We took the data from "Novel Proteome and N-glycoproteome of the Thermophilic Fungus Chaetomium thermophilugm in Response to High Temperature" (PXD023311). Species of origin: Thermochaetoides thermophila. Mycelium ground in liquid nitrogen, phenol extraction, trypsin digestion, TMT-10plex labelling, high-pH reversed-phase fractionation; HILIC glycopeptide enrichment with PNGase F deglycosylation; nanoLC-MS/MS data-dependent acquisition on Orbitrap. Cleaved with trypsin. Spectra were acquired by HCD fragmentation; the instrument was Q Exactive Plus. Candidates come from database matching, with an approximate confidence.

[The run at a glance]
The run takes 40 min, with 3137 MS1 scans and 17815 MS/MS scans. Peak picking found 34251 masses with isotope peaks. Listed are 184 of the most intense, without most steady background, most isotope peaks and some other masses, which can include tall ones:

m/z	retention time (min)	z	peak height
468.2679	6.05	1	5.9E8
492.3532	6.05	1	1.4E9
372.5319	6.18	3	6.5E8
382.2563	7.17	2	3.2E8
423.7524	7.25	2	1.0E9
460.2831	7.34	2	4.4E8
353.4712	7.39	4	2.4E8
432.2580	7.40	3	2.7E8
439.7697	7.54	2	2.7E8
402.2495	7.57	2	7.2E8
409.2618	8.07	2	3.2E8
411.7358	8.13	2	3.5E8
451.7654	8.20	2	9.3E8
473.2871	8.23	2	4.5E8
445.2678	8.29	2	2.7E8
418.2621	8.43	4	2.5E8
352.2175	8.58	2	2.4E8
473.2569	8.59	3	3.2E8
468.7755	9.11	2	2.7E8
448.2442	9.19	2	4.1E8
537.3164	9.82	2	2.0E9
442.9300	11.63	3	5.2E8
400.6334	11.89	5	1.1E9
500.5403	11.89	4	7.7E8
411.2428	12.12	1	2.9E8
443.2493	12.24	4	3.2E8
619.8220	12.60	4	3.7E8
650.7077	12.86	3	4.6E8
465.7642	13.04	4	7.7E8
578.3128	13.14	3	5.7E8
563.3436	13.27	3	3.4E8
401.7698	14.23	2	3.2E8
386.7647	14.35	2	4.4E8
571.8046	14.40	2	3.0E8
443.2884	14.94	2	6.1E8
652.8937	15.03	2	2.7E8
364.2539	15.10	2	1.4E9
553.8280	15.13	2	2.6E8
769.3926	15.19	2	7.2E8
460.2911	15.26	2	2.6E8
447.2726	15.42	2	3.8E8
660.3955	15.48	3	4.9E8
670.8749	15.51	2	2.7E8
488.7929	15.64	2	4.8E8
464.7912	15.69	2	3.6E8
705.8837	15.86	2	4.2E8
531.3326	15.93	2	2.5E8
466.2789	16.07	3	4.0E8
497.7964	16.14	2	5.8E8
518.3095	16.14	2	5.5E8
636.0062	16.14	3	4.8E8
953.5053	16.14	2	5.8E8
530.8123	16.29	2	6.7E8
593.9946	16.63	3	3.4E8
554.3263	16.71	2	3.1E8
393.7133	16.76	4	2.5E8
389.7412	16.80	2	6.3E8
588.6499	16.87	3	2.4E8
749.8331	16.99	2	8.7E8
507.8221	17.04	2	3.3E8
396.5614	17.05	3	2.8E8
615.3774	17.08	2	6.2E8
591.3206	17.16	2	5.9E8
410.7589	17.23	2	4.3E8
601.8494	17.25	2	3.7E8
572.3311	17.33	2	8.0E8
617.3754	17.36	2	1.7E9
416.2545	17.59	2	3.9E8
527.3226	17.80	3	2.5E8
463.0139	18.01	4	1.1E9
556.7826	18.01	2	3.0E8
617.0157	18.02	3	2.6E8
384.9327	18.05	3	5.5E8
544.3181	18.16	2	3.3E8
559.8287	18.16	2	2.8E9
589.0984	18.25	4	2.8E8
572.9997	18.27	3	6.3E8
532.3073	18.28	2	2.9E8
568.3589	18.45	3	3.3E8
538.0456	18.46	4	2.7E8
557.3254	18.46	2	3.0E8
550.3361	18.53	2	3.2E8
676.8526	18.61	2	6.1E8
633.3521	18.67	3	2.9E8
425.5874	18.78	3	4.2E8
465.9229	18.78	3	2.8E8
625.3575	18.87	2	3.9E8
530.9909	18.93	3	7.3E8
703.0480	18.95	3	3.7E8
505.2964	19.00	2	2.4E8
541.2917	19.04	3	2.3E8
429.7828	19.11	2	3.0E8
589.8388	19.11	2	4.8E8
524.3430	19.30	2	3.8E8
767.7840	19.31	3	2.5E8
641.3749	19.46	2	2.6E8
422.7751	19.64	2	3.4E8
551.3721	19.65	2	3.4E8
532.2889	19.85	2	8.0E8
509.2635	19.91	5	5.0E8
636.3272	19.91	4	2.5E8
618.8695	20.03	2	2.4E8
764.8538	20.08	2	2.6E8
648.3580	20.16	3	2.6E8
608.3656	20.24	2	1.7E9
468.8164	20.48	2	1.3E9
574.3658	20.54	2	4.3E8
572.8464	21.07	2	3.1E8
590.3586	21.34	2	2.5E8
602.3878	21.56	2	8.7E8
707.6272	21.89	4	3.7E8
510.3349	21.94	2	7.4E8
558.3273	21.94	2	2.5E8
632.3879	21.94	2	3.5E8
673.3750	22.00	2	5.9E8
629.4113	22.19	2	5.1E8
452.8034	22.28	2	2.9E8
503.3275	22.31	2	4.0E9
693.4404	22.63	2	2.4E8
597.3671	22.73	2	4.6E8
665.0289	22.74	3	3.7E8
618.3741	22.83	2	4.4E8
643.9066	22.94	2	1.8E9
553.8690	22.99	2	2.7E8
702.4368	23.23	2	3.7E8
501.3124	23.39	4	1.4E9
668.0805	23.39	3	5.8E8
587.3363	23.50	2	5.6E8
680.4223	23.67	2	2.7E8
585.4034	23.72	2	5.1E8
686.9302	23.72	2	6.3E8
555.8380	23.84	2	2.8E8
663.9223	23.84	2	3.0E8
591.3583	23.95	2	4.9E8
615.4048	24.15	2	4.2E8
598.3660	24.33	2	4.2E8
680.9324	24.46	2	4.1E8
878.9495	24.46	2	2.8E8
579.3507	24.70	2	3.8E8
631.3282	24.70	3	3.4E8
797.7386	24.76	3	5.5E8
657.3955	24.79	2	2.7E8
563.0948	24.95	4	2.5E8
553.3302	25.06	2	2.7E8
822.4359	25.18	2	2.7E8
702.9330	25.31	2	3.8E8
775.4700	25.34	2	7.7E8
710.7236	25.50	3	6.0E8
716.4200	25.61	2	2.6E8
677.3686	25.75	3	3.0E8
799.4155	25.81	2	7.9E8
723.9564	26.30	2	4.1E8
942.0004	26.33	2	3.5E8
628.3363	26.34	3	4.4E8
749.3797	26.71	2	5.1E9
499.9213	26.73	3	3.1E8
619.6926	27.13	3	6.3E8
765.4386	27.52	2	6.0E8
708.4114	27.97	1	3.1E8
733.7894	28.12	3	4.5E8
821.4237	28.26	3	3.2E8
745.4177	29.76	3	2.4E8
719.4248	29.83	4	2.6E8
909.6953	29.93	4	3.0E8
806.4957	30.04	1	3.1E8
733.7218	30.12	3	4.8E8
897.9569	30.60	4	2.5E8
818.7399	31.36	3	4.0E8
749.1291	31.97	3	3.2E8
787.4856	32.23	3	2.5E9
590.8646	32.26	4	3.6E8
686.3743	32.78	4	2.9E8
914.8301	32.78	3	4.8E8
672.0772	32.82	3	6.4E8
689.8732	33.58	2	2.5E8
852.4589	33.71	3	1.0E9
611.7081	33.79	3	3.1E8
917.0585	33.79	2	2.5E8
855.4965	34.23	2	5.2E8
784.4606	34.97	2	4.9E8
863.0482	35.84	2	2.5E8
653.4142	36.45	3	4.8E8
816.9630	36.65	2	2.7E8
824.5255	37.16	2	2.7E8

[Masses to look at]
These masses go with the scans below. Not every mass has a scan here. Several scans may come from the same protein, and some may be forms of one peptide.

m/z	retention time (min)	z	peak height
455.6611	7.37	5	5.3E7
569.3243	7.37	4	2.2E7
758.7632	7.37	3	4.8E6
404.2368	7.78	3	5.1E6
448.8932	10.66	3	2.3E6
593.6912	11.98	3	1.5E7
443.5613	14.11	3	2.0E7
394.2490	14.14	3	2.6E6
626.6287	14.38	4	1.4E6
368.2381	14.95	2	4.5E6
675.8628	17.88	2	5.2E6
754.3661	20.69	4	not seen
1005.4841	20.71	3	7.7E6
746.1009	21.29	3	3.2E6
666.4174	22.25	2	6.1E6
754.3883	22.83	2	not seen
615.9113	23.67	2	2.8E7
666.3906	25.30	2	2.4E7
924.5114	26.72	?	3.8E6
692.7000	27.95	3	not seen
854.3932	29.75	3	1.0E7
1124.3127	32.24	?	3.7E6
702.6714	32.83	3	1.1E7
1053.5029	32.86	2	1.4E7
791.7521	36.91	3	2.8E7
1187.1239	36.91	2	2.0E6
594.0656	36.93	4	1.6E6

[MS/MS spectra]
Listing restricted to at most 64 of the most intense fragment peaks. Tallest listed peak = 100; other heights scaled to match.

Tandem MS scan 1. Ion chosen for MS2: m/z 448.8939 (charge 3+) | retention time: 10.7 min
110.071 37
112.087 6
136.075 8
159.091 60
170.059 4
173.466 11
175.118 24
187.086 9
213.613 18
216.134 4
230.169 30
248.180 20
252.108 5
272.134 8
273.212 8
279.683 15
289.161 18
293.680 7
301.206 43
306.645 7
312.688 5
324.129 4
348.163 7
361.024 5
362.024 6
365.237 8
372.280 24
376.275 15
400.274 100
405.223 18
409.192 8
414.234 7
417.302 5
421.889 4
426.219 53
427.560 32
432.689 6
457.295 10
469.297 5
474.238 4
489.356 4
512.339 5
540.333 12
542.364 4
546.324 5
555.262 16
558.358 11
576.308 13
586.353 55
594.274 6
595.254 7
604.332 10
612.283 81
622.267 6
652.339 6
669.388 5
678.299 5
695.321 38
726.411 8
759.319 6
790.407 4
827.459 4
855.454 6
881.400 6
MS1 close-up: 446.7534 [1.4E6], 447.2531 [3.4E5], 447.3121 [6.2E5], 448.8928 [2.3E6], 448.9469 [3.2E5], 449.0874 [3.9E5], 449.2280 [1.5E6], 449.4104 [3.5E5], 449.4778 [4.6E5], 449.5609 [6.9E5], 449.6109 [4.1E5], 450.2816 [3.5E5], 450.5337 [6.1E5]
Proposed peptide: [+229.1629]-AVWM[+15.9949]GEHNR
ID confidence: almost certain, 99%
Protein: Coronin (CTHT_0070970, G0SFI7, Chaetomium thermophilum)
Peak assignments: immonium H at 110.071; immonium R-NH3 at 112.087; immonium W at 159.091; y1 at 175.118; y3(2+) at 213.613; cleaved tag at 230.169; int. HN at 252.108; y2-NH3 at 272.134; a1 at 273.212; y2 at 289.161; b1 at 301.206; y5(2+) at 306.645; int. GEH at 324.129; a2 at 372.280; b2 at 400.274; y3-NH3 at 409.192; y3 at 426.219; p-CH4SO(3+) at 427.560; y4 at 555.262; a3 at 558.358; b3 at 586.353; y5-H2O at 594.274; y5-NH3 at 595.254; y5 at 612.283; b4-CH4SO at 669.388; y6-CH4SO at 695.321; b5-CH4SO at 726.411; y6 at 759.319; b5 at 790.407; b6-CH4SO at 855.454; y7-CH4SO at 881.400

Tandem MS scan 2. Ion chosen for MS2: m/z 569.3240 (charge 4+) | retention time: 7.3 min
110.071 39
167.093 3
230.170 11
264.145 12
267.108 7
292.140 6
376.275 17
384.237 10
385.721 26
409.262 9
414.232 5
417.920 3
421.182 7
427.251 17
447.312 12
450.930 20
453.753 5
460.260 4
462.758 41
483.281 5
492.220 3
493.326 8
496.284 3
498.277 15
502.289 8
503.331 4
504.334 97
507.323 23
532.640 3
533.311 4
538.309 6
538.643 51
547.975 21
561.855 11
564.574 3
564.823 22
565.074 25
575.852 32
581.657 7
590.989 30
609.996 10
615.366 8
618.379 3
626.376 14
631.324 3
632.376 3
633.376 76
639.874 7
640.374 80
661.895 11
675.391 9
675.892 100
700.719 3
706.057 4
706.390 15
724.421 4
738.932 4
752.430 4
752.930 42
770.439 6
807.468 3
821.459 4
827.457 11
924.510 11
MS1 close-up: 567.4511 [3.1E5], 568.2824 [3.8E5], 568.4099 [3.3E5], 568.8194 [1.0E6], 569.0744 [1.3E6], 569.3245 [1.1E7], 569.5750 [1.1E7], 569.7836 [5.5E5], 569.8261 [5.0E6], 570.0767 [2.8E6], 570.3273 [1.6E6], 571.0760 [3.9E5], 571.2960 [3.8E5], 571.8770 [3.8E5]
Proposed peptide: [+229.1629]-TEK[+229.1629]PVHEAPGHEGAK[+229.1629]
ID confidence: almost certain, 99%
Protein: Coronin (CTHT_0070970, G0SFI7, Chaetomium thermophilum)
Peak assignments: immonium H at 110.071; cleaved tag at 230.170; int. HE at 267.108; int. PGH at 292.140; y1 at 376.275; b6(3+) at 384.237; y5(2+) at 385.721; b3(2+) at 409.262; y6(2+) at 414.232; int. PGHE at 421.182; b7(3+) at 427.251; y2 at 447.312; b8(3+) at 450.930; y7-H2O(2+) at 453.753; b2 at 460.260; y7(2+) at 462.758; b9(3+) at 483.281; y8(2+) at 498.277; b10(3+) at 502.289; y3 at 504.334; b5(2+) at 507.323; b11(3+) at 547.975; p-H2O(4+) at 564.823; p-NH3(4+) at 565.074; b6(2+) at 575.852; b12(3+) at 590.989; b13(3+) at 609.996; y4-H2O at 615.366; y10(2+) at 631.324; y4 at 633.376; b7(2+) at 640.374; b8(2+) at 675.892; b9(2+) at 724.421; y5-H2O at 752.430; b10(2+) at 752.930; y5 at 770.439; b11(2+) at 821.459; y6 at 827.457; y7 at 924.510

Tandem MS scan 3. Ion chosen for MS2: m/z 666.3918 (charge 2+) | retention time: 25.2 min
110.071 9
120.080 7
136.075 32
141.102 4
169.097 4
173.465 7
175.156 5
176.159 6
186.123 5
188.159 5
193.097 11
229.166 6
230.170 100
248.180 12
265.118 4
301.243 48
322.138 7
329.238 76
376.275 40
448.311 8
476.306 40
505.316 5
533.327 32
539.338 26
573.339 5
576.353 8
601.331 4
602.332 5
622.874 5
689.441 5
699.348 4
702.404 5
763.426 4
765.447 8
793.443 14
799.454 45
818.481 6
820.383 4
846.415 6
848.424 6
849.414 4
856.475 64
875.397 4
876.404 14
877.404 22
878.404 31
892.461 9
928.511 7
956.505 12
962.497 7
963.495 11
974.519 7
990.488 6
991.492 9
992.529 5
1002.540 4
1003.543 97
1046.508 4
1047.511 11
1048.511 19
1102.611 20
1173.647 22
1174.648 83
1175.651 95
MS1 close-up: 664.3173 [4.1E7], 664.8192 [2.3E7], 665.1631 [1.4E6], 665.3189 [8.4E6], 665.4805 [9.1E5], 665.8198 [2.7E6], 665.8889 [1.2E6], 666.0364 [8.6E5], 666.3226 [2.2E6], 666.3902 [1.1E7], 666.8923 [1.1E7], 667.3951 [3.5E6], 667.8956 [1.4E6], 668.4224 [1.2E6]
Proposed peptide: [+229.1629]-VFGPYYK[+229.1629]
ID confidence: almost certain, 99%
Protein: Cholesterol oxidase (CTHT_0027980, G0S7F7, Chaetomium thermophilum)
Peak assignments: immonium F at 120.080; immonium Y at 136.075; cleaved tag at 230.170; a1 at 301.243; b1 at 329.238; y1 at 376.275; a2 at 448.311; b2 at 476.306; b3 at 533.327; y2 at 539.338; y3 at 702.404; a5 at 765.447; b5 at 793.443; y4 at 799.454; y5 at 856.475; a6 at 928.511; b6 at 956.505; y6 at 1003.543

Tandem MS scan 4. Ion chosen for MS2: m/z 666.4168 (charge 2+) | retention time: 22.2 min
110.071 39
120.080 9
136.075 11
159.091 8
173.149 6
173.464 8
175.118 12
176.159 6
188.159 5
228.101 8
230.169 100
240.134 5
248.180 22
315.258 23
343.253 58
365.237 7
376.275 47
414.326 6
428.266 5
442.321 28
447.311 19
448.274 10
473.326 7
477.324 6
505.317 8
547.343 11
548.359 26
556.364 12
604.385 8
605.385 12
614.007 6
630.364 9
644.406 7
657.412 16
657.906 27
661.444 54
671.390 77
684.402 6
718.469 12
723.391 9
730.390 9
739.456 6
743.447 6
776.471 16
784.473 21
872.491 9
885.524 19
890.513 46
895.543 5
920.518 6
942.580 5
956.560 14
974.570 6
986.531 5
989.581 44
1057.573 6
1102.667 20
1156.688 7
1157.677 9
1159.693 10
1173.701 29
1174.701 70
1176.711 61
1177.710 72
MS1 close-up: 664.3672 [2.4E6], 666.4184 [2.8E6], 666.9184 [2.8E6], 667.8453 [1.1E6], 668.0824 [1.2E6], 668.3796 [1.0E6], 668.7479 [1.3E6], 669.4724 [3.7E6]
Proposed peptide: [+229.1629]-LVNDLTAK[+229.1629]
ID confidence: almost certain, 99%
Protein: Putative RNA-binding protein (CTHT_0016200, G0S271, Chaetomium thermophilum)
Peak assignments: cleaved tag at 230.169; a1 at 315.258; b1 at 343.253; y1 at 376.275; a2 at 414.326; b2 at 442.321; y2 at 447.311; y3 at 548.359; b3 at 556.364; p-H2O(2+) at 657.412; p-NH3(2+) at 657.906; y4 at 661.444; b4 at 671.390; y5 at 776.471; b5 at 784.473; b6 at 885.524; y6 at 890.513; b7 at 956.560; y7 at 989.581

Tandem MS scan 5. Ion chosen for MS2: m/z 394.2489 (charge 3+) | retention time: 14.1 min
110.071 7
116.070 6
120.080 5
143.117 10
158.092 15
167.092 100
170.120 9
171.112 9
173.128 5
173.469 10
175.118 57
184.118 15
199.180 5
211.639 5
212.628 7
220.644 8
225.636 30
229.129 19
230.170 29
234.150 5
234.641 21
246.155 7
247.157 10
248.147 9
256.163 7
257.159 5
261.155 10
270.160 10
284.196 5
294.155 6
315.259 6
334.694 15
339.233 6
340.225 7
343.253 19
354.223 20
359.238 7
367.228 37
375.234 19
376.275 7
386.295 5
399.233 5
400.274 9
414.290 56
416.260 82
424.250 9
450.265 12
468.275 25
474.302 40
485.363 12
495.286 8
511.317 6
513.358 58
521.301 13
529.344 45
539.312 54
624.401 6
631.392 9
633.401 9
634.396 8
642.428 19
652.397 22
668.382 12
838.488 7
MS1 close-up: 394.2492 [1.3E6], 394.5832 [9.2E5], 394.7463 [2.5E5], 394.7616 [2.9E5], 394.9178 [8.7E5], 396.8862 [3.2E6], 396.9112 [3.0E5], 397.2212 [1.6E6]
Proposed peptide: [+229.1629]-HTALIGIAR
ID confidence: almost certain, 99%
Protein: Importin beta-4 subunit-like protein (CTHT_0064500, G0SEP6, Chaetomium thermophilum)
Peak assignments: immonium H at 110.071; int. IG-CO at 143.117; y1-NH3 at 158.092; int. IG at 171.112; y1 at 175.118; b1(2+) at 184.118; b2-H2O(2+) at 225.636; y2-NH3 at 229.129; cleaved tag at 230.170; b2(2+) at 234.641; y2 at 246.155; b3-H2O(2+) at 261.155; b3(2+) at 270.160; int. LIG at 284.196; a1 at 339.233; y3 at 359.238; b1 at 367.228; y4-NH3 at 399.233; y4 at 416.260; b2-H2O at 450.265; b2 at 468.275; a3 at 511.317; b3-H2O at 521.301; y5 at 529.344; b3 at 539.312; a4 at 624.401; y6 at 642.428; b4 at 652.397

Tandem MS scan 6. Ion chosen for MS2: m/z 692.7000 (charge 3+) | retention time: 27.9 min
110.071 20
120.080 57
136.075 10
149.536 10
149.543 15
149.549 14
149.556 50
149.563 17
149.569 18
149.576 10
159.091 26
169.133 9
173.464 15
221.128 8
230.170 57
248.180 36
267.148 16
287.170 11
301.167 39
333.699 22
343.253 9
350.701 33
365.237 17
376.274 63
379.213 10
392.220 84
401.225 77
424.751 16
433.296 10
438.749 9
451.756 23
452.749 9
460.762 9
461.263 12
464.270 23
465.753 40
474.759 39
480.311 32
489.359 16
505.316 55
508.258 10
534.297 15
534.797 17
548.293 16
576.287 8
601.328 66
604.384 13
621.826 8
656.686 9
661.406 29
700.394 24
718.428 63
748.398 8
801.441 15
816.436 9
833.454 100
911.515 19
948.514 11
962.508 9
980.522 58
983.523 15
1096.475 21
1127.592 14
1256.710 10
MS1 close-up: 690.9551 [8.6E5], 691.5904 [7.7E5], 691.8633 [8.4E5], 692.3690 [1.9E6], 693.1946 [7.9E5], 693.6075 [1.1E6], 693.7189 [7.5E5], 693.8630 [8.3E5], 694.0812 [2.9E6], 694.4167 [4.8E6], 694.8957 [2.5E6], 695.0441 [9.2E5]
Proposed peptide: unknown

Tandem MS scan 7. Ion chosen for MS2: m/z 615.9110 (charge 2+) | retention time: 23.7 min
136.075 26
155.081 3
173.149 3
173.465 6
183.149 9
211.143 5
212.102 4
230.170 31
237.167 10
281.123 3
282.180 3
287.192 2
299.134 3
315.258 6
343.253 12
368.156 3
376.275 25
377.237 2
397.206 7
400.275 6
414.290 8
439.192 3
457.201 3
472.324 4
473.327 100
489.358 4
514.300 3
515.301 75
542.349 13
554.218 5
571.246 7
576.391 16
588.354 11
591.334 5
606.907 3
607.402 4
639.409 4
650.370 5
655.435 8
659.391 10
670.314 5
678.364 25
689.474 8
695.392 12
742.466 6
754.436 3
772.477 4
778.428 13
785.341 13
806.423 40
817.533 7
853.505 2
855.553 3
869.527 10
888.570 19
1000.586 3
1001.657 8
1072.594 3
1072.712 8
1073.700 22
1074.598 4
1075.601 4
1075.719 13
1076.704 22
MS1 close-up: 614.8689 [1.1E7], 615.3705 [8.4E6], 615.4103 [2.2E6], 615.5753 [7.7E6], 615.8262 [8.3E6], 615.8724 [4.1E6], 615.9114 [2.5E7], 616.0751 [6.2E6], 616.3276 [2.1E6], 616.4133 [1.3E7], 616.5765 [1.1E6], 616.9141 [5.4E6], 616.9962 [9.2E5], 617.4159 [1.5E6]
Proposed peptide: [+229.1629]-LAQISLK[+229.1629]
ID confidence: almost certain, 99%
Protein: Putative RNA-binding protein (CTHT_0016200, G0S271, Chaetomium thermophilum)
Peak assignments: cleaved tag at 230.170; a1 at 315.258; b1 at 343.253; y1 at 376.275; b2 at 414.290; y2 at 489.358; b3 at 542.349; y3 at 576.391; p-H2O(2+) at 606.907; p-NH3(2+) at 607.402; b4 at 655.435; y4 at 689.474; b5 at 742.466; y5 at 817.533; b6 at 855.553; y6 at 888.570

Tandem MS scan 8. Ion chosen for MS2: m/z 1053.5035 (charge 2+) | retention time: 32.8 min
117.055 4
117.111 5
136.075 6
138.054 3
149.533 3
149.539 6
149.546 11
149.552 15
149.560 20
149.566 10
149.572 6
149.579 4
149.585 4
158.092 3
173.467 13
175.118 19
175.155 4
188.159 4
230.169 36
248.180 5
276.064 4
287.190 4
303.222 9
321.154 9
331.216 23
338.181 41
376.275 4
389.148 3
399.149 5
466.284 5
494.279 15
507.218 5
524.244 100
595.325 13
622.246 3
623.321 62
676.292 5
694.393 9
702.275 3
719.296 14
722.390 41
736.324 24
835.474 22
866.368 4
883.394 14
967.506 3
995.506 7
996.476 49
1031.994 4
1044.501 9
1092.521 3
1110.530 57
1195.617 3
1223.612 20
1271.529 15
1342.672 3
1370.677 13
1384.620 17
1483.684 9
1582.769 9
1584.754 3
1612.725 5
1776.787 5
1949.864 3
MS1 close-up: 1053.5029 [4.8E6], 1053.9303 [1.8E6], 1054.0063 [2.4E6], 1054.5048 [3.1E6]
Proposed peptide: [+229.1629]-TYEVLC[+57.0215]DIFPDGEYR
ID confidence: almost certain, 99%
Protein: Cholesterol oxidase (CTHT_0027980, G0S7F7, Chaetomium thermophilum)
Peak assignments: immonium Y at 136.075; y1-NH3 at 158.092; y1 at 175.118; cleaved tag at 230.169; int. C[+57.0215]D at 276.064; a1 at 303.222; y2-NH3 at 321.154; b1 at 331.216; y2 at 338.181; int. LC[+57.0215]D at 389.148; int. PDGE at 399.149; a2 at 466.284; b2 at 494.279; y4-NH3 at 507.218; y4 at 524.244; a3 at 595.325; y5-NH3 at 622.246; b3 at 623.321; a4 at 694.393; y6-NH3 at 719.296; b4 at 722.390; y6 at 736.324; b5 at 835.474; y7-NH3 at 866.368; y7 at 883.394; a6 at 967.506; b6 at 995.506; y8 at 996.476; p-H2O(2+) at 1044.501; b7-H2O at 1092.521; b7 at 1110.530; a8 at 1195.617; b8 at 1223.612; y10 at 1271.529; b9 at 1370.677; y11 at 1384.620; y12 at 1483.684; b11 at 1582.769; y13 at 1612.725

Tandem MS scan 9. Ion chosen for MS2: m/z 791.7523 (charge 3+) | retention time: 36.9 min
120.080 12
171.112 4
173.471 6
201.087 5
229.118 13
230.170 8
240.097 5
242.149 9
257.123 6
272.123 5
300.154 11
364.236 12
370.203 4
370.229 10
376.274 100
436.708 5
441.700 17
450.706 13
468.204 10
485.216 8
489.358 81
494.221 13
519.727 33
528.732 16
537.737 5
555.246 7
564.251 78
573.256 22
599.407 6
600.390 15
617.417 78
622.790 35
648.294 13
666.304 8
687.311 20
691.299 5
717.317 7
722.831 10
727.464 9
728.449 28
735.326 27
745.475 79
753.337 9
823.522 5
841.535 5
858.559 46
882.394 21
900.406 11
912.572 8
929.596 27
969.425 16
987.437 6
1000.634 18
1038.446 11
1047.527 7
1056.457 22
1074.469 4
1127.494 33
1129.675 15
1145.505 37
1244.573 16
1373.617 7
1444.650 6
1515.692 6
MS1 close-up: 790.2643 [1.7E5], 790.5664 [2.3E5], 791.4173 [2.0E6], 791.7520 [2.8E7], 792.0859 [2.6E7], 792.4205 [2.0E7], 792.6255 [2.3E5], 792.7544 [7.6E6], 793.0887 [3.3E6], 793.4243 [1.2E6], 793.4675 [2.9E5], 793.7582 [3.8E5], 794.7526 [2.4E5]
Proposed peptide: [+229.1629]-AS[+79.9663]PTSFSSAVEAALQQIK[+229.1629]
ID confidence: almost certain, 98%
Protein: Coronin (CTHT_0070970, G0SFI7, Chaetomium thermophilum)
Peak assignments: immonium F at 120.080; int. AV at 171.112; int. EA at 201.087; int. VE at 229.118; cleaved tag at 230.170; int. LQ at 242.149; int. QQ at 257.123; int. EAA at 272.123; int. AVE at 300.154; b2-H3PO4 at 370.229; y1 at 376.274; b2 at 468.204; y2 at 489.358; y3-H2O at 599.407; y3-NH3 at 600.390; y3 at 617.417; b4-H2O at 648.294; b4 at 666.304; y4-H2O at 727.464; y4-NH3 at 728.449; b5-H2O at 735.326; y4 at 745.475; b5 at 753.337; y5-NH3 at 841.535; y5 at 858.559; b6-H2O at 882.394; b6 at 900.406; y6-NH3 at 912.572; y6 at 929.596; b7-H2O at 969.425; b7 at 987.437; y7 at 1000.634; b9-H3PO4 at 1047.527; b8-H2O at 1056.457; b8 at 1074.469; b9-H2O at 1127.494; y8 at 1129.675; b9 at 1145.505; b10 at 1244.573; b11 at 1373.617; b12 at 1444.650; b13 at 1515.692

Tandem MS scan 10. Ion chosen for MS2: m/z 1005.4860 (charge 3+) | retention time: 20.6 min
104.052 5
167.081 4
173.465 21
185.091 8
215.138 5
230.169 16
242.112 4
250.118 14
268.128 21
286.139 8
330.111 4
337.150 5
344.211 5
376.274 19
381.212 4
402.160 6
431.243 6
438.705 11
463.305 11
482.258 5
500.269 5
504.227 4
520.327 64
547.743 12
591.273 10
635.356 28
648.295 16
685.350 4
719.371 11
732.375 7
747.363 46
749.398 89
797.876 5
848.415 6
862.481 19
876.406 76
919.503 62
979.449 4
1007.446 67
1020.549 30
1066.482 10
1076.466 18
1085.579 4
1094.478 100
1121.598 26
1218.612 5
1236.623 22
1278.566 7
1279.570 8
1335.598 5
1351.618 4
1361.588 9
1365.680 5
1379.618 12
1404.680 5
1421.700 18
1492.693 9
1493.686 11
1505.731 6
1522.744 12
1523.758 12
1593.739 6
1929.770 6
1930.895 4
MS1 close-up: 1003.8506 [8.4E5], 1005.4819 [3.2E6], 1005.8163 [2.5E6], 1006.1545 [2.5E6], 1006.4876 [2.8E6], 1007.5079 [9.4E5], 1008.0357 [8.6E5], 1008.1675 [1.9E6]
Proposed peptide: [+229.1629]-NSC[+57.0215]GVEMSPSTLTGQDTTGINDGSK[+229.1629]
ID confidence: almost certain, 99%
Protein: Cholesterol oxidase (CTHT_0027980, G0S7F7, Chaetomium thermophilum)
Peak assignments: immonium M at 104.052; int. SP-H2O at 167.081; int. SP at 185.091; int. TL at 215.138; cleaved tag at 230.169; int. GVE-H2O at 268.128; int. GVE at 286.139; b1 at 344.211; y1 at 376.274; int. TGQD at 402.160; b2 at 431.243; y2 at 463.305; int. PSTLT at 500.269; y3 at 520.327; b3 at 591.273; y4 at 635.356; b4 at 648.295; a5 at 719.371; y5-NH3 at 732.375; b5 at 747.363; y5 at 749.398; a6 at 848.415; y6 at 862.481; b6 at 876.406; y7 at 919.503; a7 at 979.449; b7 at 1007.446; y8 at 1020.549; a8 at 1066.482; b8-H2O at 1076.466; b8 at 1094.478; y9 at 1121.598; y10-H2O at 1218.612; y10 at 1236.623; b10 at 1278.566; b10 M+1 at 1279.570; a11 at 1351.618; b11-H2O at 1361.588; b11 at 1379.618; y12-NH3 at 1404.680; y12 at 1421.700; b12 at 1492.693; b12 M+1 at 1493.686; y13-NH3 at 1505.731; y13 at 1522.744; y13 M+1 at 1523.758; b13 at 1593.739

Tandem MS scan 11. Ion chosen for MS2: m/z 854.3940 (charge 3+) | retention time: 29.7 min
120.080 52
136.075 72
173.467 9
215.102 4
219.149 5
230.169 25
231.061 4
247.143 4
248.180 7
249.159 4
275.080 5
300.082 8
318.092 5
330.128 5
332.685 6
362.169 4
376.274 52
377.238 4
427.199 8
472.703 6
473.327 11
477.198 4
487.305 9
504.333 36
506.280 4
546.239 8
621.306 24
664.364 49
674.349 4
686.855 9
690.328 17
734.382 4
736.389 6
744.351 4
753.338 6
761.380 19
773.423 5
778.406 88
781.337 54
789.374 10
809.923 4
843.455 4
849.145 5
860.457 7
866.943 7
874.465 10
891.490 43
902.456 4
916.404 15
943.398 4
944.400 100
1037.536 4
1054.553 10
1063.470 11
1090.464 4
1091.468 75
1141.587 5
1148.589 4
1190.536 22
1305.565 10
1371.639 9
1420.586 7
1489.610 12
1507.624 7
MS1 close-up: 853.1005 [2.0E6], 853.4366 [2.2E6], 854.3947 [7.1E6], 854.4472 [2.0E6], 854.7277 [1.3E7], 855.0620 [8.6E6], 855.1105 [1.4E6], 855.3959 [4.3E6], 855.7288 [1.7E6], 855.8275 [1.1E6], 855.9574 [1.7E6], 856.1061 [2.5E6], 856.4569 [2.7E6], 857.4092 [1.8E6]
Proposed peptide: [+229.1629]-FEDC[+57.0215]YFVDDSYLNC[+57.0215]QK[+229.1629]
ID confidence: almost certain, 99%
Protein: Phosphatase-like protein (CTHT_0029560, G0S8E1, Chaetomium thermophilum)
Peak assignments: immonium F at 120.080; immonium Y at 136.075; int. VD at 215.102; int. FV-CO at 219.149; cleaved tag at 230.169; int. DD at 231.061; int. FV at 247.143; int. NC[+57.0215] at 275.080; int. DDS-H2O at 300.082; int. DDS at 318.092; int. VDD at 330.128; y3(2+) at 332.685; int. FVD at 362.169; y1 at 376.274; b1 at 377.238; int. FVDD at 477.198; y2-NH3 at 487.305; y2 at 504.333; b2 at 506.280; b3 at 621.306; y3 at 664.364; a4 at 753.338; y4-NH3 at 761.380; y4 at 778.406; b4 at 781.337; y5-NH3 at 874.465; y5 at 891.490; a5 at 916.404; b5 at 944.400; y6-NH3 at 1037.536; y6 at 1054.553; a6 at 1063.470; b6 at 1091.468; y7 at 1141.587; b7 at 1190.536; b8 at 1305.565; y9 at 1371.639; b9 at 1420.586; b10-H2O at 1489.610; b10 at 1507.624

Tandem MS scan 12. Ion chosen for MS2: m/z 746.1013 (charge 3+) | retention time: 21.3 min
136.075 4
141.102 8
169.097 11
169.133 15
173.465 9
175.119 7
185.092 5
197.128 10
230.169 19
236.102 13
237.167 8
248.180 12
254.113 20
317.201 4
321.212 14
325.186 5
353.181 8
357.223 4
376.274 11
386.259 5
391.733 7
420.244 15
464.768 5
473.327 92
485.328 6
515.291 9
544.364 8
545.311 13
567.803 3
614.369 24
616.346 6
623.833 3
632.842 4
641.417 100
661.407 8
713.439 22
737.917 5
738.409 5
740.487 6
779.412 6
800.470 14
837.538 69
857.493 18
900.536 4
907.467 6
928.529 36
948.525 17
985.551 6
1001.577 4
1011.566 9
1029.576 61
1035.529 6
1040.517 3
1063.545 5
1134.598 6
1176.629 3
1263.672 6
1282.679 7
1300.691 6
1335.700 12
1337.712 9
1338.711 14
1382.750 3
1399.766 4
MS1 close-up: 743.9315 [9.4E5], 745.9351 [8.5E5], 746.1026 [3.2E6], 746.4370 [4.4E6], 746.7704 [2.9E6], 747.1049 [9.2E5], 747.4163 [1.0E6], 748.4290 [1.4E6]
Proposed peptide: [+229.1629]-GVVEVSGATPSSVPVPAPK[+229.1629]
ID confidence: almost certain, 99%
Protein: Coronin (CTHT_0070970, G0SFI7, Chaetomium thermophilum)
Peak assignments: int. PA-CO at 141.102; int. PA at 169.097; int. VP-CO at 169.133; int. PS at 185.092; int. VP at 197.128; cleaved tag at 230.169; y2(2+) at 237.167; y4(2+) at 321.212; y1 at 376.274; b2 at 386.259; y2 at 473.327; b3 at 485.328; y3 at 544.364; b4 at 614.369; y4 at 641.417; b5 at 713.439; y5 at 740.487; b6 at 800.470; y6 at 837.538; b7 at 857.493; a8 at 900.536; b8 at 928.529; a9 at 1001.577; b9-H2O at 1011.566; b9 at 1029.576; b12-H2O at 1282.679; b12 at 1300.691; b13 at 1399.766

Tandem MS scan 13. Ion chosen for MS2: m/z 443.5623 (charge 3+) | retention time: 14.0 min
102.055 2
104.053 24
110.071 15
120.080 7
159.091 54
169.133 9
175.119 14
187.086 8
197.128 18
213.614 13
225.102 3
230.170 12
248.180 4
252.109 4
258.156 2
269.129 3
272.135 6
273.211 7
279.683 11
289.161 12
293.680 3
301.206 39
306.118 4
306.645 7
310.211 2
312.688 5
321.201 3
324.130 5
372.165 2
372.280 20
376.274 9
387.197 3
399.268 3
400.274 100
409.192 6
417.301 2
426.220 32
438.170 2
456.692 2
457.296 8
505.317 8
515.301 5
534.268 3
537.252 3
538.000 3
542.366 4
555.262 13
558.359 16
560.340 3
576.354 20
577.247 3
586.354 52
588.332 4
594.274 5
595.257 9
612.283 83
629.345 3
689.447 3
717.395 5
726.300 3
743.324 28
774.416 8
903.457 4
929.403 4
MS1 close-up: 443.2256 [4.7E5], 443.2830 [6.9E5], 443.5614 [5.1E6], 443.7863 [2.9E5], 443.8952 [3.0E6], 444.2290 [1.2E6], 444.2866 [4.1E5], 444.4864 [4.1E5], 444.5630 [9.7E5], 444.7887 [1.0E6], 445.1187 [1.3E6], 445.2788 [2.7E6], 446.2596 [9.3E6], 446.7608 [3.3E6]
Against scan 1, this peptide measures about 15.99 Da lighter. Recurring here: that scan's b3, y1, y2, y3, y3(2+), y4, y5 and y5(2+). Moved by the same mass: that scan's b5 to 774.416, y6 to 743.324.
Proposed peptide: [+229.1629]-AVWMGEHNR
ID confidence: almost certain, 99%
Protein: Coronin (CTHT_0070970, G0SFI7, Chaetomium thermophilum)
Peak assignments: immonium E at 102.055; immonium M at 104.053; immonium H at 110.071; immonium W at 159.091; y1 at 175.119; y3(2+) at 213.614; cleaved tag at 230.170; int. HN at 252.109; y4-H2O(2+) at 269.129; y2-NH3 at 272.135; a1 at 273.211; y2 at 289.161; b1 at 301.206; int. GEH-H2O at 306.118; y5(2+) at 306.645; int. GEH at 324.130; y6(2+) at 372.165; a2 at 372.280; b2 at 400.274; y3-NH3 at 409.192; y3 at 426.220; int. GEHN at 438.170; y7-NH3(2+) at 456.692; y4-H2O at 537.252; y4 at 555.262; a3 at 558.359; b3 at 586.354; y5-H2O at 594.274; y5-NH3 at 595.257; y5 at 612.283; b4 at 717.395; y6-NH3 at 726.300; y6 at 743.324; b5 at 774.416; b6 at 903.457; y7 at 929.403

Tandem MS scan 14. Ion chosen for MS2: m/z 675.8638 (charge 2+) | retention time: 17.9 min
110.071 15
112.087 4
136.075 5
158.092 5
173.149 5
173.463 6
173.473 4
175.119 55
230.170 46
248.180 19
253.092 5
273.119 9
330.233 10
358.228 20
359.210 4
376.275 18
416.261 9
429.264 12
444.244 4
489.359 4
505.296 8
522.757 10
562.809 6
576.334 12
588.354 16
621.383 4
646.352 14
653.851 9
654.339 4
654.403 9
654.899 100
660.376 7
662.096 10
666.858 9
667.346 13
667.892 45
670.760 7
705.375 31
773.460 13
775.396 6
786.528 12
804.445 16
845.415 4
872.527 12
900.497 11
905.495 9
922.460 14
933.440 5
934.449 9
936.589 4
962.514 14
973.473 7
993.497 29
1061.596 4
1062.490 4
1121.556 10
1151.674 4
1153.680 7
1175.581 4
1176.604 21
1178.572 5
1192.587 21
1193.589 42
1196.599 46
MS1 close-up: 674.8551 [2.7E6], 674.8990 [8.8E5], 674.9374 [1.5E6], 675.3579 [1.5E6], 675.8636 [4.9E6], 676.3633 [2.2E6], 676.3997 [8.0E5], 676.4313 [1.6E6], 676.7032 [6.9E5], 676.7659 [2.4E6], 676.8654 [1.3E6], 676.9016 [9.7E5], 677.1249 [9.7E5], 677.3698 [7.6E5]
Proposed peptide: [+229.1629]-QAFEVTGVDR
ID confidence: almost certain, 99%
Protein: O-acyltransferase (CTHT_0069450, G0SHB7, Chaetomium thermophilum)
Peak assignments: immonium R-NH3 at 112.087; y1-NH3 at 158.092; y1 at 175.119; cleaved tag at 230.170; y2-NH3 at 273.119; a1 at 330.233; b1 at 358.228; b2 at 429.264; b3 at 576.334; y6 at 646.352; p-H2O(2+) at 666.858; p-NH3(2+) at 667.346; b4 at 705.375; y7 at 775.396; b5 at 804.445; b6 at 905.495; y8 at 922.460; b7 at 962.514; y9 at 993.497; b9 at 1176.604
Apparently also in the isolation window: [+229.1629]-LDTTLVHDPSQPDK[+229.1629], charge 3, m/z 675.37; its peaks: y1 at 376.275; y3 at 588.354; b4 at 660.376; b5 at 773.460; b6 at 872.527; y6 at 900.497

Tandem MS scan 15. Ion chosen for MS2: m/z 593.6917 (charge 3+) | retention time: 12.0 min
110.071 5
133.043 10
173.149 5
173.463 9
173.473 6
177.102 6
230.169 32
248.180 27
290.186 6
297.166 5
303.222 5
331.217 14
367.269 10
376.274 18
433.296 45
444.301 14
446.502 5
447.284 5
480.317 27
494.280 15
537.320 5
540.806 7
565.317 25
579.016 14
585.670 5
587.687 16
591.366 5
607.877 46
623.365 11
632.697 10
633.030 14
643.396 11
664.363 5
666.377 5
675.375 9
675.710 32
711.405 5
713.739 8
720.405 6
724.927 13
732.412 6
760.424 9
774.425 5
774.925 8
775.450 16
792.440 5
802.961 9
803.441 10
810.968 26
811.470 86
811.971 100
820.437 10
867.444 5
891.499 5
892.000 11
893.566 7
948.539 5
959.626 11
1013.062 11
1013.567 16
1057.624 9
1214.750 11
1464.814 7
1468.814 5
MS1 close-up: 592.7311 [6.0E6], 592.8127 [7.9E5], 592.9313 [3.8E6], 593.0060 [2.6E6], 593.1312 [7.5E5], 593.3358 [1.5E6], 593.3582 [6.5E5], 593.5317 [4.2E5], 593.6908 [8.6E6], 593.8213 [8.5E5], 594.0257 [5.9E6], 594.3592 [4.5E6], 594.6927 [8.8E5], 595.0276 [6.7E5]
Proposed peptide: [+229.1629]-TYAPGTPEK[+229.1629]K[+229.1629]
ID confidence: almost certain, 99%
Protein: Cholesterol oxidase (CTHT_0027980, G0S7F7, Chaetomium thermophilum)
Peak assignments: cleaved tag at 230.169; a1 at 303.222; b1 at 331.217; y2(2+) at 367.269; y1 at 376.274; y4(2+) at 480.317; b2 at 494.280; a3 at 537.320; b3 at 565.317; p-H2O(3+) at 587.687; y7(2+) at 607.877; y8(2+) at 643.396; y9(2+) at 724.927; a6 at 792.440; b6 at 820.437; y4 at 959.626; y7 at 1214.750

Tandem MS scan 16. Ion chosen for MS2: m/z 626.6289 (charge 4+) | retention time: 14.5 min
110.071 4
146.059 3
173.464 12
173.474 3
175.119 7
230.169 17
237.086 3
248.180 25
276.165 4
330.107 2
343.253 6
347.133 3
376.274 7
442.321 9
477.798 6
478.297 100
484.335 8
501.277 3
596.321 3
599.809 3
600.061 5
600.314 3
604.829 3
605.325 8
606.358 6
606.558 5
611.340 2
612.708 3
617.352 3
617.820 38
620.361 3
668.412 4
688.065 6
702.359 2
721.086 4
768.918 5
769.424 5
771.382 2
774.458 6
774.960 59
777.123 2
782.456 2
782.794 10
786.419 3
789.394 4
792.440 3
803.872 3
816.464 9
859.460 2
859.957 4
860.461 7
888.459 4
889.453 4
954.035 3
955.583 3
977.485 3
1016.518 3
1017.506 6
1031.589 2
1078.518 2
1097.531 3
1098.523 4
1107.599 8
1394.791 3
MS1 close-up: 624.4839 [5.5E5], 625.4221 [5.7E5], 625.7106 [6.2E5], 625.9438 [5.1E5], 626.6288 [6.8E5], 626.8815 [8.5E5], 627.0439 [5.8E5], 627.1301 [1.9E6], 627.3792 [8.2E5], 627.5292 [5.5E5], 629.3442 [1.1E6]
Proposed peptide: [+229.1629]-LVPAK[+229.1629]PGQSPDPK[+229.1629]PTAGR
ID confidence: more likely than not, 80%
Protein: Putative DNA mismatch repair protein (CTHT_0033380, G0S5R8, Chaetomium thermophilum), if the peptide is right
Peak assignments: y1 at 175.119; cleaved tag at 230.169; b1 at 343.253; b2 at 442.321; y7(2+) at 478.297; b5(2+) at 484.335; y5 at 501.277; b13(3+) at 668.412; y16(3+) at 688.065; y17(3+) at 721.086; y13(2+) at 768.918; y13(2+) M+1 at 769.424; b11(2+) at 774.960; y7 at 955.583; y16(2+) at 1031.589

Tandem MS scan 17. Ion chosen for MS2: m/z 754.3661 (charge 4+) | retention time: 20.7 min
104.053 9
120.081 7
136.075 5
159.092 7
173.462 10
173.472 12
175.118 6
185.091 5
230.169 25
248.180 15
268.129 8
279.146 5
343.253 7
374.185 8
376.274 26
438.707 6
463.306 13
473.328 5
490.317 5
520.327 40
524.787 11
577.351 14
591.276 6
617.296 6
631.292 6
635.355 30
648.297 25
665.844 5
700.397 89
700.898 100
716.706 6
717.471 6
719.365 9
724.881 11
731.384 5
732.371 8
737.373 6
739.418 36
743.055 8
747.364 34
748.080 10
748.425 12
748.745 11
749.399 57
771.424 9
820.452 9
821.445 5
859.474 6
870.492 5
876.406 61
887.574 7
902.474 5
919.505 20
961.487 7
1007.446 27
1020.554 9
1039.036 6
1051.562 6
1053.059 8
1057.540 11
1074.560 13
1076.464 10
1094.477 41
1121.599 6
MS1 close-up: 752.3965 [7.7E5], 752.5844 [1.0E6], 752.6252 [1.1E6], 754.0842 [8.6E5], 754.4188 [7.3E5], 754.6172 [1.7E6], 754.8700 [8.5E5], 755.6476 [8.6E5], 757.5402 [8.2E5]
The same neutral mass as scan 10, at another charge and at about the same time. Shared peaks include that scan's y1, y2, y3, y4, y5, y7, y8 and y9.
Proposed peptide: [+229.1629]-NSC[+57.0215]GVEMSPSTLTGQDTTGINDGSK[+229.1629]
ID confidence: almost certain, 99%
Protein: Cholesterol oxidase (CTHT_0027980, G0S7F7, Chaetomium thermophilum)
Peak assignments: immonium M at 104.053; int. SP at 185.091; cleaved tag at 230.169; y1 at 376.274; y2 at 463.306; y3 at 520.327; b3 at 591.276; y4 at 635.355; b4 at 648.297; a5 at 719.365; y5-H2O at 731.384; y5-NH3 at 732.371; b5 at 747.364; y5 at 749.399; b6 at 876.406; y7-NH3 at 902.474; y7 at 919.505; b7 at 1007.446; y8 at 1020.554; b8-H2O at 1076.464; b8 at 1094.477; y9 at 1121.599

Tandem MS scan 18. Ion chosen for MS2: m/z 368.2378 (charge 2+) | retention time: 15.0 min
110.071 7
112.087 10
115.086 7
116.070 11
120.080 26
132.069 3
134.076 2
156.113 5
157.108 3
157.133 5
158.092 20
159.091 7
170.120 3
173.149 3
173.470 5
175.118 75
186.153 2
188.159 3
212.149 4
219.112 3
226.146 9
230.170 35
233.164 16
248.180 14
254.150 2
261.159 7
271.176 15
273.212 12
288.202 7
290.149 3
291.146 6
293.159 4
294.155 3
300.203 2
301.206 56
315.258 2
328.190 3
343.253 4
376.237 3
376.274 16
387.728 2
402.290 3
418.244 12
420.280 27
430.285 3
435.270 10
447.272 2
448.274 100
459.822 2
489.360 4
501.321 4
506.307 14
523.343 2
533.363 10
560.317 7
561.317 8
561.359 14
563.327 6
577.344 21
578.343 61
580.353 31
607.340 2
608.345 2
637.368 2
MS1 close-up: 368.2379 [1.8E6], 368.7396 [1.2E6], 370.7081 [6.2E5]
Proposed peptide: not identified

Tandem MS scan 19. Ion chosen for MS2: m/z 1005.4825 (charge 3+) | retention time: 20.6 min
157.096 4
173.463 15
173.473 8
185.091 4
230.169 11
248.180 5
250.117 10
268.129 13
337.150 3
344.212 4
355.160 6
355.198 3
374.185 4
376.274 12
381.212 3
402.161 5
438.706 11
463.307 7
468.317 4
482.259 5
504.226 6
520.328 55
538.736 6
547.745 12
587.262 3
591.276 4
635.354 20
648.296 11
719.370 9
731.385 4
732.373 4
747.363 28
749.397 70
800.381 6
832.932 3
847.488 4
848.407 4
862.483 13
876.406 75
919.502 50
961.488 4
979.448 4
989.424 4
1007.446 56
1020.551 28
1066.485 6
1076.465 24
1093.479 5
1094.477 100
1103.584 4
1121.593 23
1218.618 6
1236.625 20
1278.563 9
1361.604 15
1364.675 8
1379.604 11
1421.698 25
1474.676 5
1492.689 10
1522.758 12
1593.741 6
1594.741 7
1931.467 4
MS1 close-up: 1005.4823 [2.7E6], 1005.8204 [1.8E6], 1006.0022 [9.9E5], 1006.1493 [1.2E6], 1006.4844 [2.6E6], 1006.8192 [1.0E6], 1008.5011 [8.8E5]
Same neutral mass as scan 17, at another charge and at about the same time. Shared peaks include scan 17's y1, y2, y3, y4, y5, y7, y8 and y9.
Proposed peptide: [+229.1629]-NSC[+57.0215]GVEMSPSTLTGQDTTGINDGSK[+229.1629]
ID confidence: almost certain, 99%
Protein: Cholesterol oxidase (CTHT_0027980, G0S7F7, Chaetomium thermophilum)
Peak assignments: int. GV at 157.096; int. SP at 185.091; cleaved tag at 230.169; b1 at 344.212; y1 at 376.274; int. TGQD at 402.161; y2 at 463.307; y3 at 520.328; b3 at 591.276; y4 at 635.354; b4 at 648.296; a5 at 719.370; y5-H2O at 731.385; y5-NH3 at 732.373; b5 at 747.363; y5 at 749.397; a6 at 848.407; y6 at 862.483; b6 at 876.406; y7 at 919.502; a7 at 979.448; b7 at 1007.446; y8 at 1020.551; a8 at 1066.485; b8-H2O at 1076.465; b8 at 1094.477; y9-H2O at 1103.584; y9 at 1121.593; y10-H2O at 1218.618; y10 at 1236.625; b10 at 1278.563; b11-H2O at 1361.604; y11 at 1364.675; b11 at 1379.604; y12 at 1421.698; b12-H2O at 1474.676; b12 at 1492.689; y13 at 1522.758; b13 at 1593.741; b13 M+1 at 1594.741

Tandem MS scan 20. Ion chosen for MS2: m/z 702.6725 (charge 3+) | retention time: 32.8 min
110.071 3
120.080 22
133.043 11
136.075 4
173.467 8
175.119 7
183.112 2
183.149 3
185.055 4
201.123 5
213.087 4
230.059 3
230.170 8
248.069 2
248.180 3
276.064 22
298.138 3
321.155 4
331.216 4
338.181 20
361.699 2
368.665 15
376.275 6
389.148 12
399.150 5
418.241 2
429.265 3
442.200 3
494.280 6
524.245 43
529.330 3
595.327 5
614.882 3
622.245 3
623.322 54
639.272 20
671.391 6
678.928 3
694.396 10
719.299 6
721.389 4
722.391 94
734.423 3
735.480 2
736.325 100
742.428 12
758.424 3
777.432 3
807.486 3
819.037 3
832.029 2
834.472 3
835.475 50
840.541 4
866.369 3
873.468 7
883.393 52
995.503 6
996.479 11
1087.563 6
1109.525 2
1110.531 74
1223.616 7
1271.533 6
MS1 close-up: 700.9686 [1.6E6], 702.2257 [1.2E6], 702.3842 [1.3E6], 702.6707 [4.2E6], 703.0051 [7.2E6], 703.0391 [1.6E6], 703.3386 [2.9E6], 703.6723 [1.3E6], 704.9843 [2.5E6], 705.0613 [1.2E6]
Same neutral mass as scan 8, at another charge and at about the same time. The peaks in common include that scan's b8, y1, y2, y4, y6, y7, y8 and y10.
Proposed peptide: [+229.1629]-TYEVLC[+57.0215]DIFPDGEYR
ID confidence: almost certain, 99%
Protein: Cholesterol oxidase (CTHT_0027980, G0S7F7, Chaetomium thermophilum)
Peak assignments: immonium F at 120.080; immonium C(cam) at 133.043; immonium Y at 136.075; y1 at 175.119; int. PD at 213.087; cleaved tag at 230.170; int. C[+57.0215]D-CO at 248.069; int. C[+57.0215]D at 276.064; y2-NH3 at 321.155; b1 at 331.216; y2 at 338.181; y6(2+) at 368.665; int. LC[+57.0215]D at 389.148; int. PDGE at 399.150; y7(2+) at 442.200; b2 at 494.280; y4 at 524.245; a3 at 595.327; y5-NH3 at 622.245; b3 at 623.322; y5 at 639.272; a4 at 694.396; y6-NH3 at 719.299; b4 at 722.391; y6 at 736.325; b5 at 835.475; y7-NH3 at 866.369; y7 at 883.393; b6 at 995.503; y8 at 996.479; b7 at 1110.531; b8 at 1223.616; y10 at 1271.533

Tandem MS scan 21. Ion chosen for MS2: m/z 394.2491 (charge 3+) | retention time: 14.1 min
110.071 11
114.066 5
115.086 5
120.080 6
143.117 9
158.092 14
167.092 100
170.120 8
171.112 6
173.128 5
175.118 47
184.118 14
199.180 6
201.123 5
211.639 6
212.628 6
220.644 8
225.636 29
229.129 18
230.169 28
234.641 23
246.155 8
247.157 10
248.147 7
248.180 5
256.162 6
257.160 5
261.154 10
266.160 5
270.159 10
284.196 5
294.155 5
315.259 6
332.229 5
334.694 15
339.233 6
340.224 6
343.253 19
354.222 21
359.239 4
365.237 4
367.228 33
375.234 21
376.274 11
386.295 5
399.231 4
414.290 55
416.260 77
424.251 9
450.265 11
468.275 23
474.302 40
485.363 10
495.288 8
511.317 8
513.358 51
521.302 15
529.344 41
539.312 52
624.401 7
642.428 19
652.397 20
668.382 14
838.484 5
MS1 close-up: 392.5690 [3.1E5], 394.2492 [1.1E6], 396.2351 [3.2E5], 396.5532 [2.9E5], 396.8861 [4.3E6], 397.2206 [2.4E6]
Same precursor as scan 5 and at about the same time. Shared peaks include scan 5's b3(2+), b4, y1, y2, y3, y4, y5 and y6.
Proposed peptide: [+229.1629]-HTALIGIAR
ID confidence: almost certain, 99%
Protein: Importin beta-4 subunit-like protein (CTHT_0064500, G0SEP6, Chaetomium thermophilum)
Peak assignments: immonium H at 110.071; int. IG-CO at 143.117; y1-NH3 at 158.092; int. IG at 171.112; y1 at 175.118; b1(2+) at 184.118; b2-H2O(2+) at 225.636; y2-NH3 at 229.129; cleaved tag at 230.169; b2(2+) at 234.641; y2 at 246.155; b3-H2O(2+) at 261.154; b3(2+) at 270.159; int. LIG at 284.196; a1 at 339.233; y3 at 359.239; b1 at 367.228; y4-NH3 at 399.231; y4 at 416.260; b2-H2O at 450.265; b2 at 468.275; a3 at 511.317; b3-H2O at 521.302; y5 at 529.344; b3 at 539.312; a4 at 624.401; y6 at 642.428; b4 at 652.397

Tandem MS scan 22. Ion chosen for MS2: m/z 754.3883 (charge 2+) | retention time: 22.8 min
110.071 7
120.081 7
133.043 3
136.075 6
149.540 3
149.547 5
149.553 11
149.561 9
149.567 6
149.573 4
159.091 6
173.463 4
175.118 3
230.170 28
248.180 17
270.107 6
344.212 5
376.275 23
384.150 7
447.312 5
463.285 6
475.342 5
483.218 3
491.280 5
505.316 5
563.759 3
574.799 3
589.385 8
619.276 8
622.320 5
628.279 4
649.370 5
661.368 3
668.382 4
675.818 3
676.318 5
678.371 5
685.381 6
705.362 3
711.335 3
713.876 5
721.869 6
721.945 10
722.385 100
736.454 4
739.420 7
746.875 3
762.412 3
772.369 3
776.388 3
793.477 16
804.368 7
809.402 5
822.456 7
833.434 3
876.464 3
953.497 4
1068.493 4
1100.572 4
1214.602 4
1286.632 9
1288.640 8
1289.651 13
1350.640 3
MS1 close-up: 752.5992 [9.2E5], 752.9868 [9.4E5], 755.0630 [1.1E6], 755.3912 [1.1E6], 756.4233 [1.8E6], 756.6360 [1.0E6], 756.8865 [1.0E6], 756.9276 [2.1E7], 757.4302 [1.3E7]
Proposed peptide: [+229.1629]-NFMM[+15.9949]AYEK[+229.1629]
ID confidence: almost certain, 98%
Protein: Protein PBDC1 homolog (CTHT_0018130, G0S2Q9, Chaetomium thermophilum)
Peak assignments: immonium F at 120.081; immonium Y at 136.075; cleaved tag at 230.170; b1 at 344.212; y1 at 376.275; a2 at 463.285; b2 at 491.280; y2 at 505.316; b3 at 622.320; y3 at 668.382; b4-CH4SO at 705.362; y4-NH3 at 722.385; y4 at 739.420; y5-CH4SO at 822.456; y6-CH4SO at 953.497; b7-CH4SO at 1068.493

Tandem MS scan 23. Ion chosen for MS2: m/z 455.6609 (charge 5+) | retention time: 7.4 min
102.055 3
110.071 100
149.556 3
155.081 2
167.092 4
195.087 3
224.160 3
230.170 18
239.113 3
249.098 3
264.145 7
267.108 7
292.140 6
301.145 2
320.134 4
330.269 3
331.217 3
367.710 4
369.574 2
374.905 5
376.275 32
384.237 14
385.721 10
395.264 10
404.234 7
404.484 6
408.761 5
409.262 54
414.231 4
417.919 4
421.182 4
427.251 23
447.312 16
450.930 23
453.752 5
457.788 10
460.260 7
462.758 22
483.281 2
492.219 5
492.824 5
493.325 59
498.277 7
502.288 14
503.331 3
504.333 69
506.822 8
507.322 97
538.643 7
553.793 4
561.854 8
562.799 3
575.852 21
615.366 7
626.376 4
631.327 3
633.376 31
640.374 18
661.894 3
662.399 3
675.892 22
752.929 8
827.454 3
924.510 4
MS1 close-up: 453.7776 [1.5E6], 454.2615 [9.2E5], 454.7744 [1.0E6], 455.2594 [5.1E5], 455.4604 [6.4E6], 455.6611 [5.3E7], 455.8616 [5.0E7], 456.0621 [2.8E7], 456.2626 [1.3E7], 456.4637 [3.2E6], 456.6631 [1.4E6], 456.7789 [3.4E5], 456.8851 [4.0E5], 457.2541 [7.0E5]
The same neutral mass as scan 2, in a different charge state and at about the same time. Shared peaks include that scan's y4, y5(2+), y6, y6(2+), y7, y7(2+), y8(2+) and y10(2+).
Proposed peptide: [+229.1629]-TEK[+229.1629]PVHEAPGHEGAK[+229.1629]
ID confidence: almost certain, 99%
Protein: Coronin (CTHT_0070970, G0SFI7, Chaetomium thermophilum)
Peak assignments: immonium E at 102.055; immonium H at 110.071; int. PG at 155.081; int. GH-CO at 167.092; int. GH at 195.087; y2(2+) at 224.160; cleaved tag at 230.170; int. HE-CO at 239.113; int. HE-H2O at 249.098; int. HE at 267.108; int. PGH at 292.140; b1 at 331.217; y1 at 376.275; b6(3+) at 384.237; y5(2+) at 385.721; b3(2+) at 409.262; y6(2+) at 414.231; int. PGHE at 421.182; b7(3+) at 427.251; y2 at 447.312; b8(3+) at 450.930; y7-H2O(2+) at 453.752; b4(2+) at 457.788; b2 at 460.260; y7(2+) at 462.758; b9(3+) at 483.281; y8(2+) at 498.277; b10(3+) at 502.288; y3 at 504.333; b5(2+) at 507.322; y9-H2O(2+) at 553.793; y9(2+) at 562.799; b6(2+) at 575.852; y4-H2O at 615.366; y10(2+) at 631.327; y4 at 633.376; b7(2+) at 640.374; b8(2+) at 675.892; b10(2+) at 752.929; y6 at 827.454; y7 at 924.510

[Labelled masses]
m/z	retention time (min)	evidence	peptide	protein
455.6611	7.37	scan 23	[+229.1629]-TEK[+229.1629]PVHEAPGHEGAK[+229.1629]	Coronin (G0SFI7)
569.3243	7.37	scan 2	[+229.1629]-TEK[+229.1629]PVHEAPGHEGAK[+229.1629]	Coronin (G0SFI7)
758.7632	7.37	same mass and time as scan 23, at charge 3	[+229.1629]-TEK[+229.1629]PVHEAPGHEGAK[+229.1629]	Coronin (G0SFI7)
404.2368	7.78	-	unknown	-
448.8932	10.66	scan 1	[+229.1629]-AVWM[+15.9949]GEHNR	Coronin (G0SFI7)
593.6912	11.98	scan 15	[+229.1629]-TYAPGTPEK[+229.1629]K[+229.1629]	Cholesterol oxidase (G0S7F7)
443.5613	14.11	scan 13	[+229.1629]-AVWMGEHNR	Coronin (G0SFI7)
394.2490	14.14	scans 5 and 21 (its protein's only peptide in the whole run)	[+229.1629]-HTALIGIAR	Importin beta-4 subunit-like protein (G0SEP6) (rests on one peptide)
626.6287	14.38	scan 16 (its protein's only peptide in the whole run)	[+229.1629]-LVPAK[+229.1629]PGQSPDPK[+229.1629]PTAGR (uncertain)	Putative DNA mismatch repair protein (G0S5R8), if the peptide is right (rests on one peptide)
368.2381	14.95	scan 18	unknown	-
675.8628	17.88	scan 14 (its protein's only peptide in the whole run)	[+229.1629]-QAFEVTGVDR	O-acyltransferase (G0SHB7) (rests on one peptide)
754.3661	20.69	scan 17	[+229.1629]-NSC[+57.0215]GVEMSPSTLTGQDTTGINDGSK[+229.1629]	Cholesterol oxidase (G0S7F7)
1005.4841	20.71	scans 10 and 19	[+229.1629]-NSC[+57.0215]GVEMSPSTLTGQDTTGINDGSK[+229.1629]	Cholesterol oxidase (G0S7F7)
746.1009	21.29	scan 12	[+229.1629]-GVVEVSGATPSSVPVPAPK[+229.1629]	Coronin (G0SFI7)
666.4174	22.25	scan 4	[+229.1629]-LVNDLTAK[+229.1629]	Putative RNA-binding protein (G0S271)
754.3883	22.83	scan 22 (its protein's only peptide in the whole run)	[+229.1629]-NFMM[+15.9949]AYEK[+229.1629]	Protein PBDC1 homolog (G0S2Q9) (rests on one peptide)
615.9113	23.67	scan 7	[+229.1629]-LAQISLK[+229.1629]	Putative RNA-binding protein (G0S271)
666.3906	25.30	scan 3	[+229.1629]-VFGPYYK[+229.1629]	Cholesterol oxidase (G0S7F7)
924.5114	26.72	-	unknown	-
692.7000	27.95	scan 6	unknown	-
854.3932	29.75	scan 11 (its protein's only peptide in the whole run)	[+229.1629]-FEDC[+57.0215]YFVDDSYLNC[+57.0215]QK[+229.1629]	Phosphatase-like protein (G0S8E1) (rests on one peptide)
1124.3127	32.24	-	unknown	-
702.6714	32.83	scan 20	[+229.1629]-TYEVLC[+57.0215]DIFPDGEYR	Cholesterol oxidase (G0S7F7)
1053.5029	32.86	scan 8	[+229.1629]-TYEVLC[+57.0215]DIFPDGEYR	Cholesterol oxidase (G0S7F7)
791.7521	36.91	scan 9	[+229.1629]-AS[+79.9663]PTSFSSAVEAALQQIK[+229.1629]	Coronin (G0SFI7)
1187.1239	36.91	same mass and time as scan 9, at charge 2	[+229.1629]-AS[+79.9663]PTSFSSAVEAALQQIK[+229.1629]	Coronin (G0SFI7)
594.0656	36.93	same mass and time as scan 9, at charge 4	[+229.1629]-AS[+79.9663]PTSFSSAVEAALQQIK[+229.1629]	Coronin (G0SFI7)

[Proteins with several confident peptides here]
- Scans 1, 2, 9, 12, 13 and 23: 4 peptides of Coronin (CTHT_0070970, G0SFI7, Chaetomium thermophilum). These scans cover residues 210-224, 228-236, 402-420 and 571-588 of its 653 residues.
- Scans 3, 8, 10, 15, 17, 19 and 20: 4 peptides of Cholesterol oxidase (CTHT_0027980, G0S7F7, Chaetomium thermophilum). These scans cover residues 96-105, 310-334, 530-536 and 1291-1305 of its 1364 residues.
- Scans 4 and 7: 2 peptides of Putative RNA-binding protein (CTHT_0016200, G0S271, Chaetomium thermophilum). These scans cover residues 379-386 and 603-609 of its 1028 residues.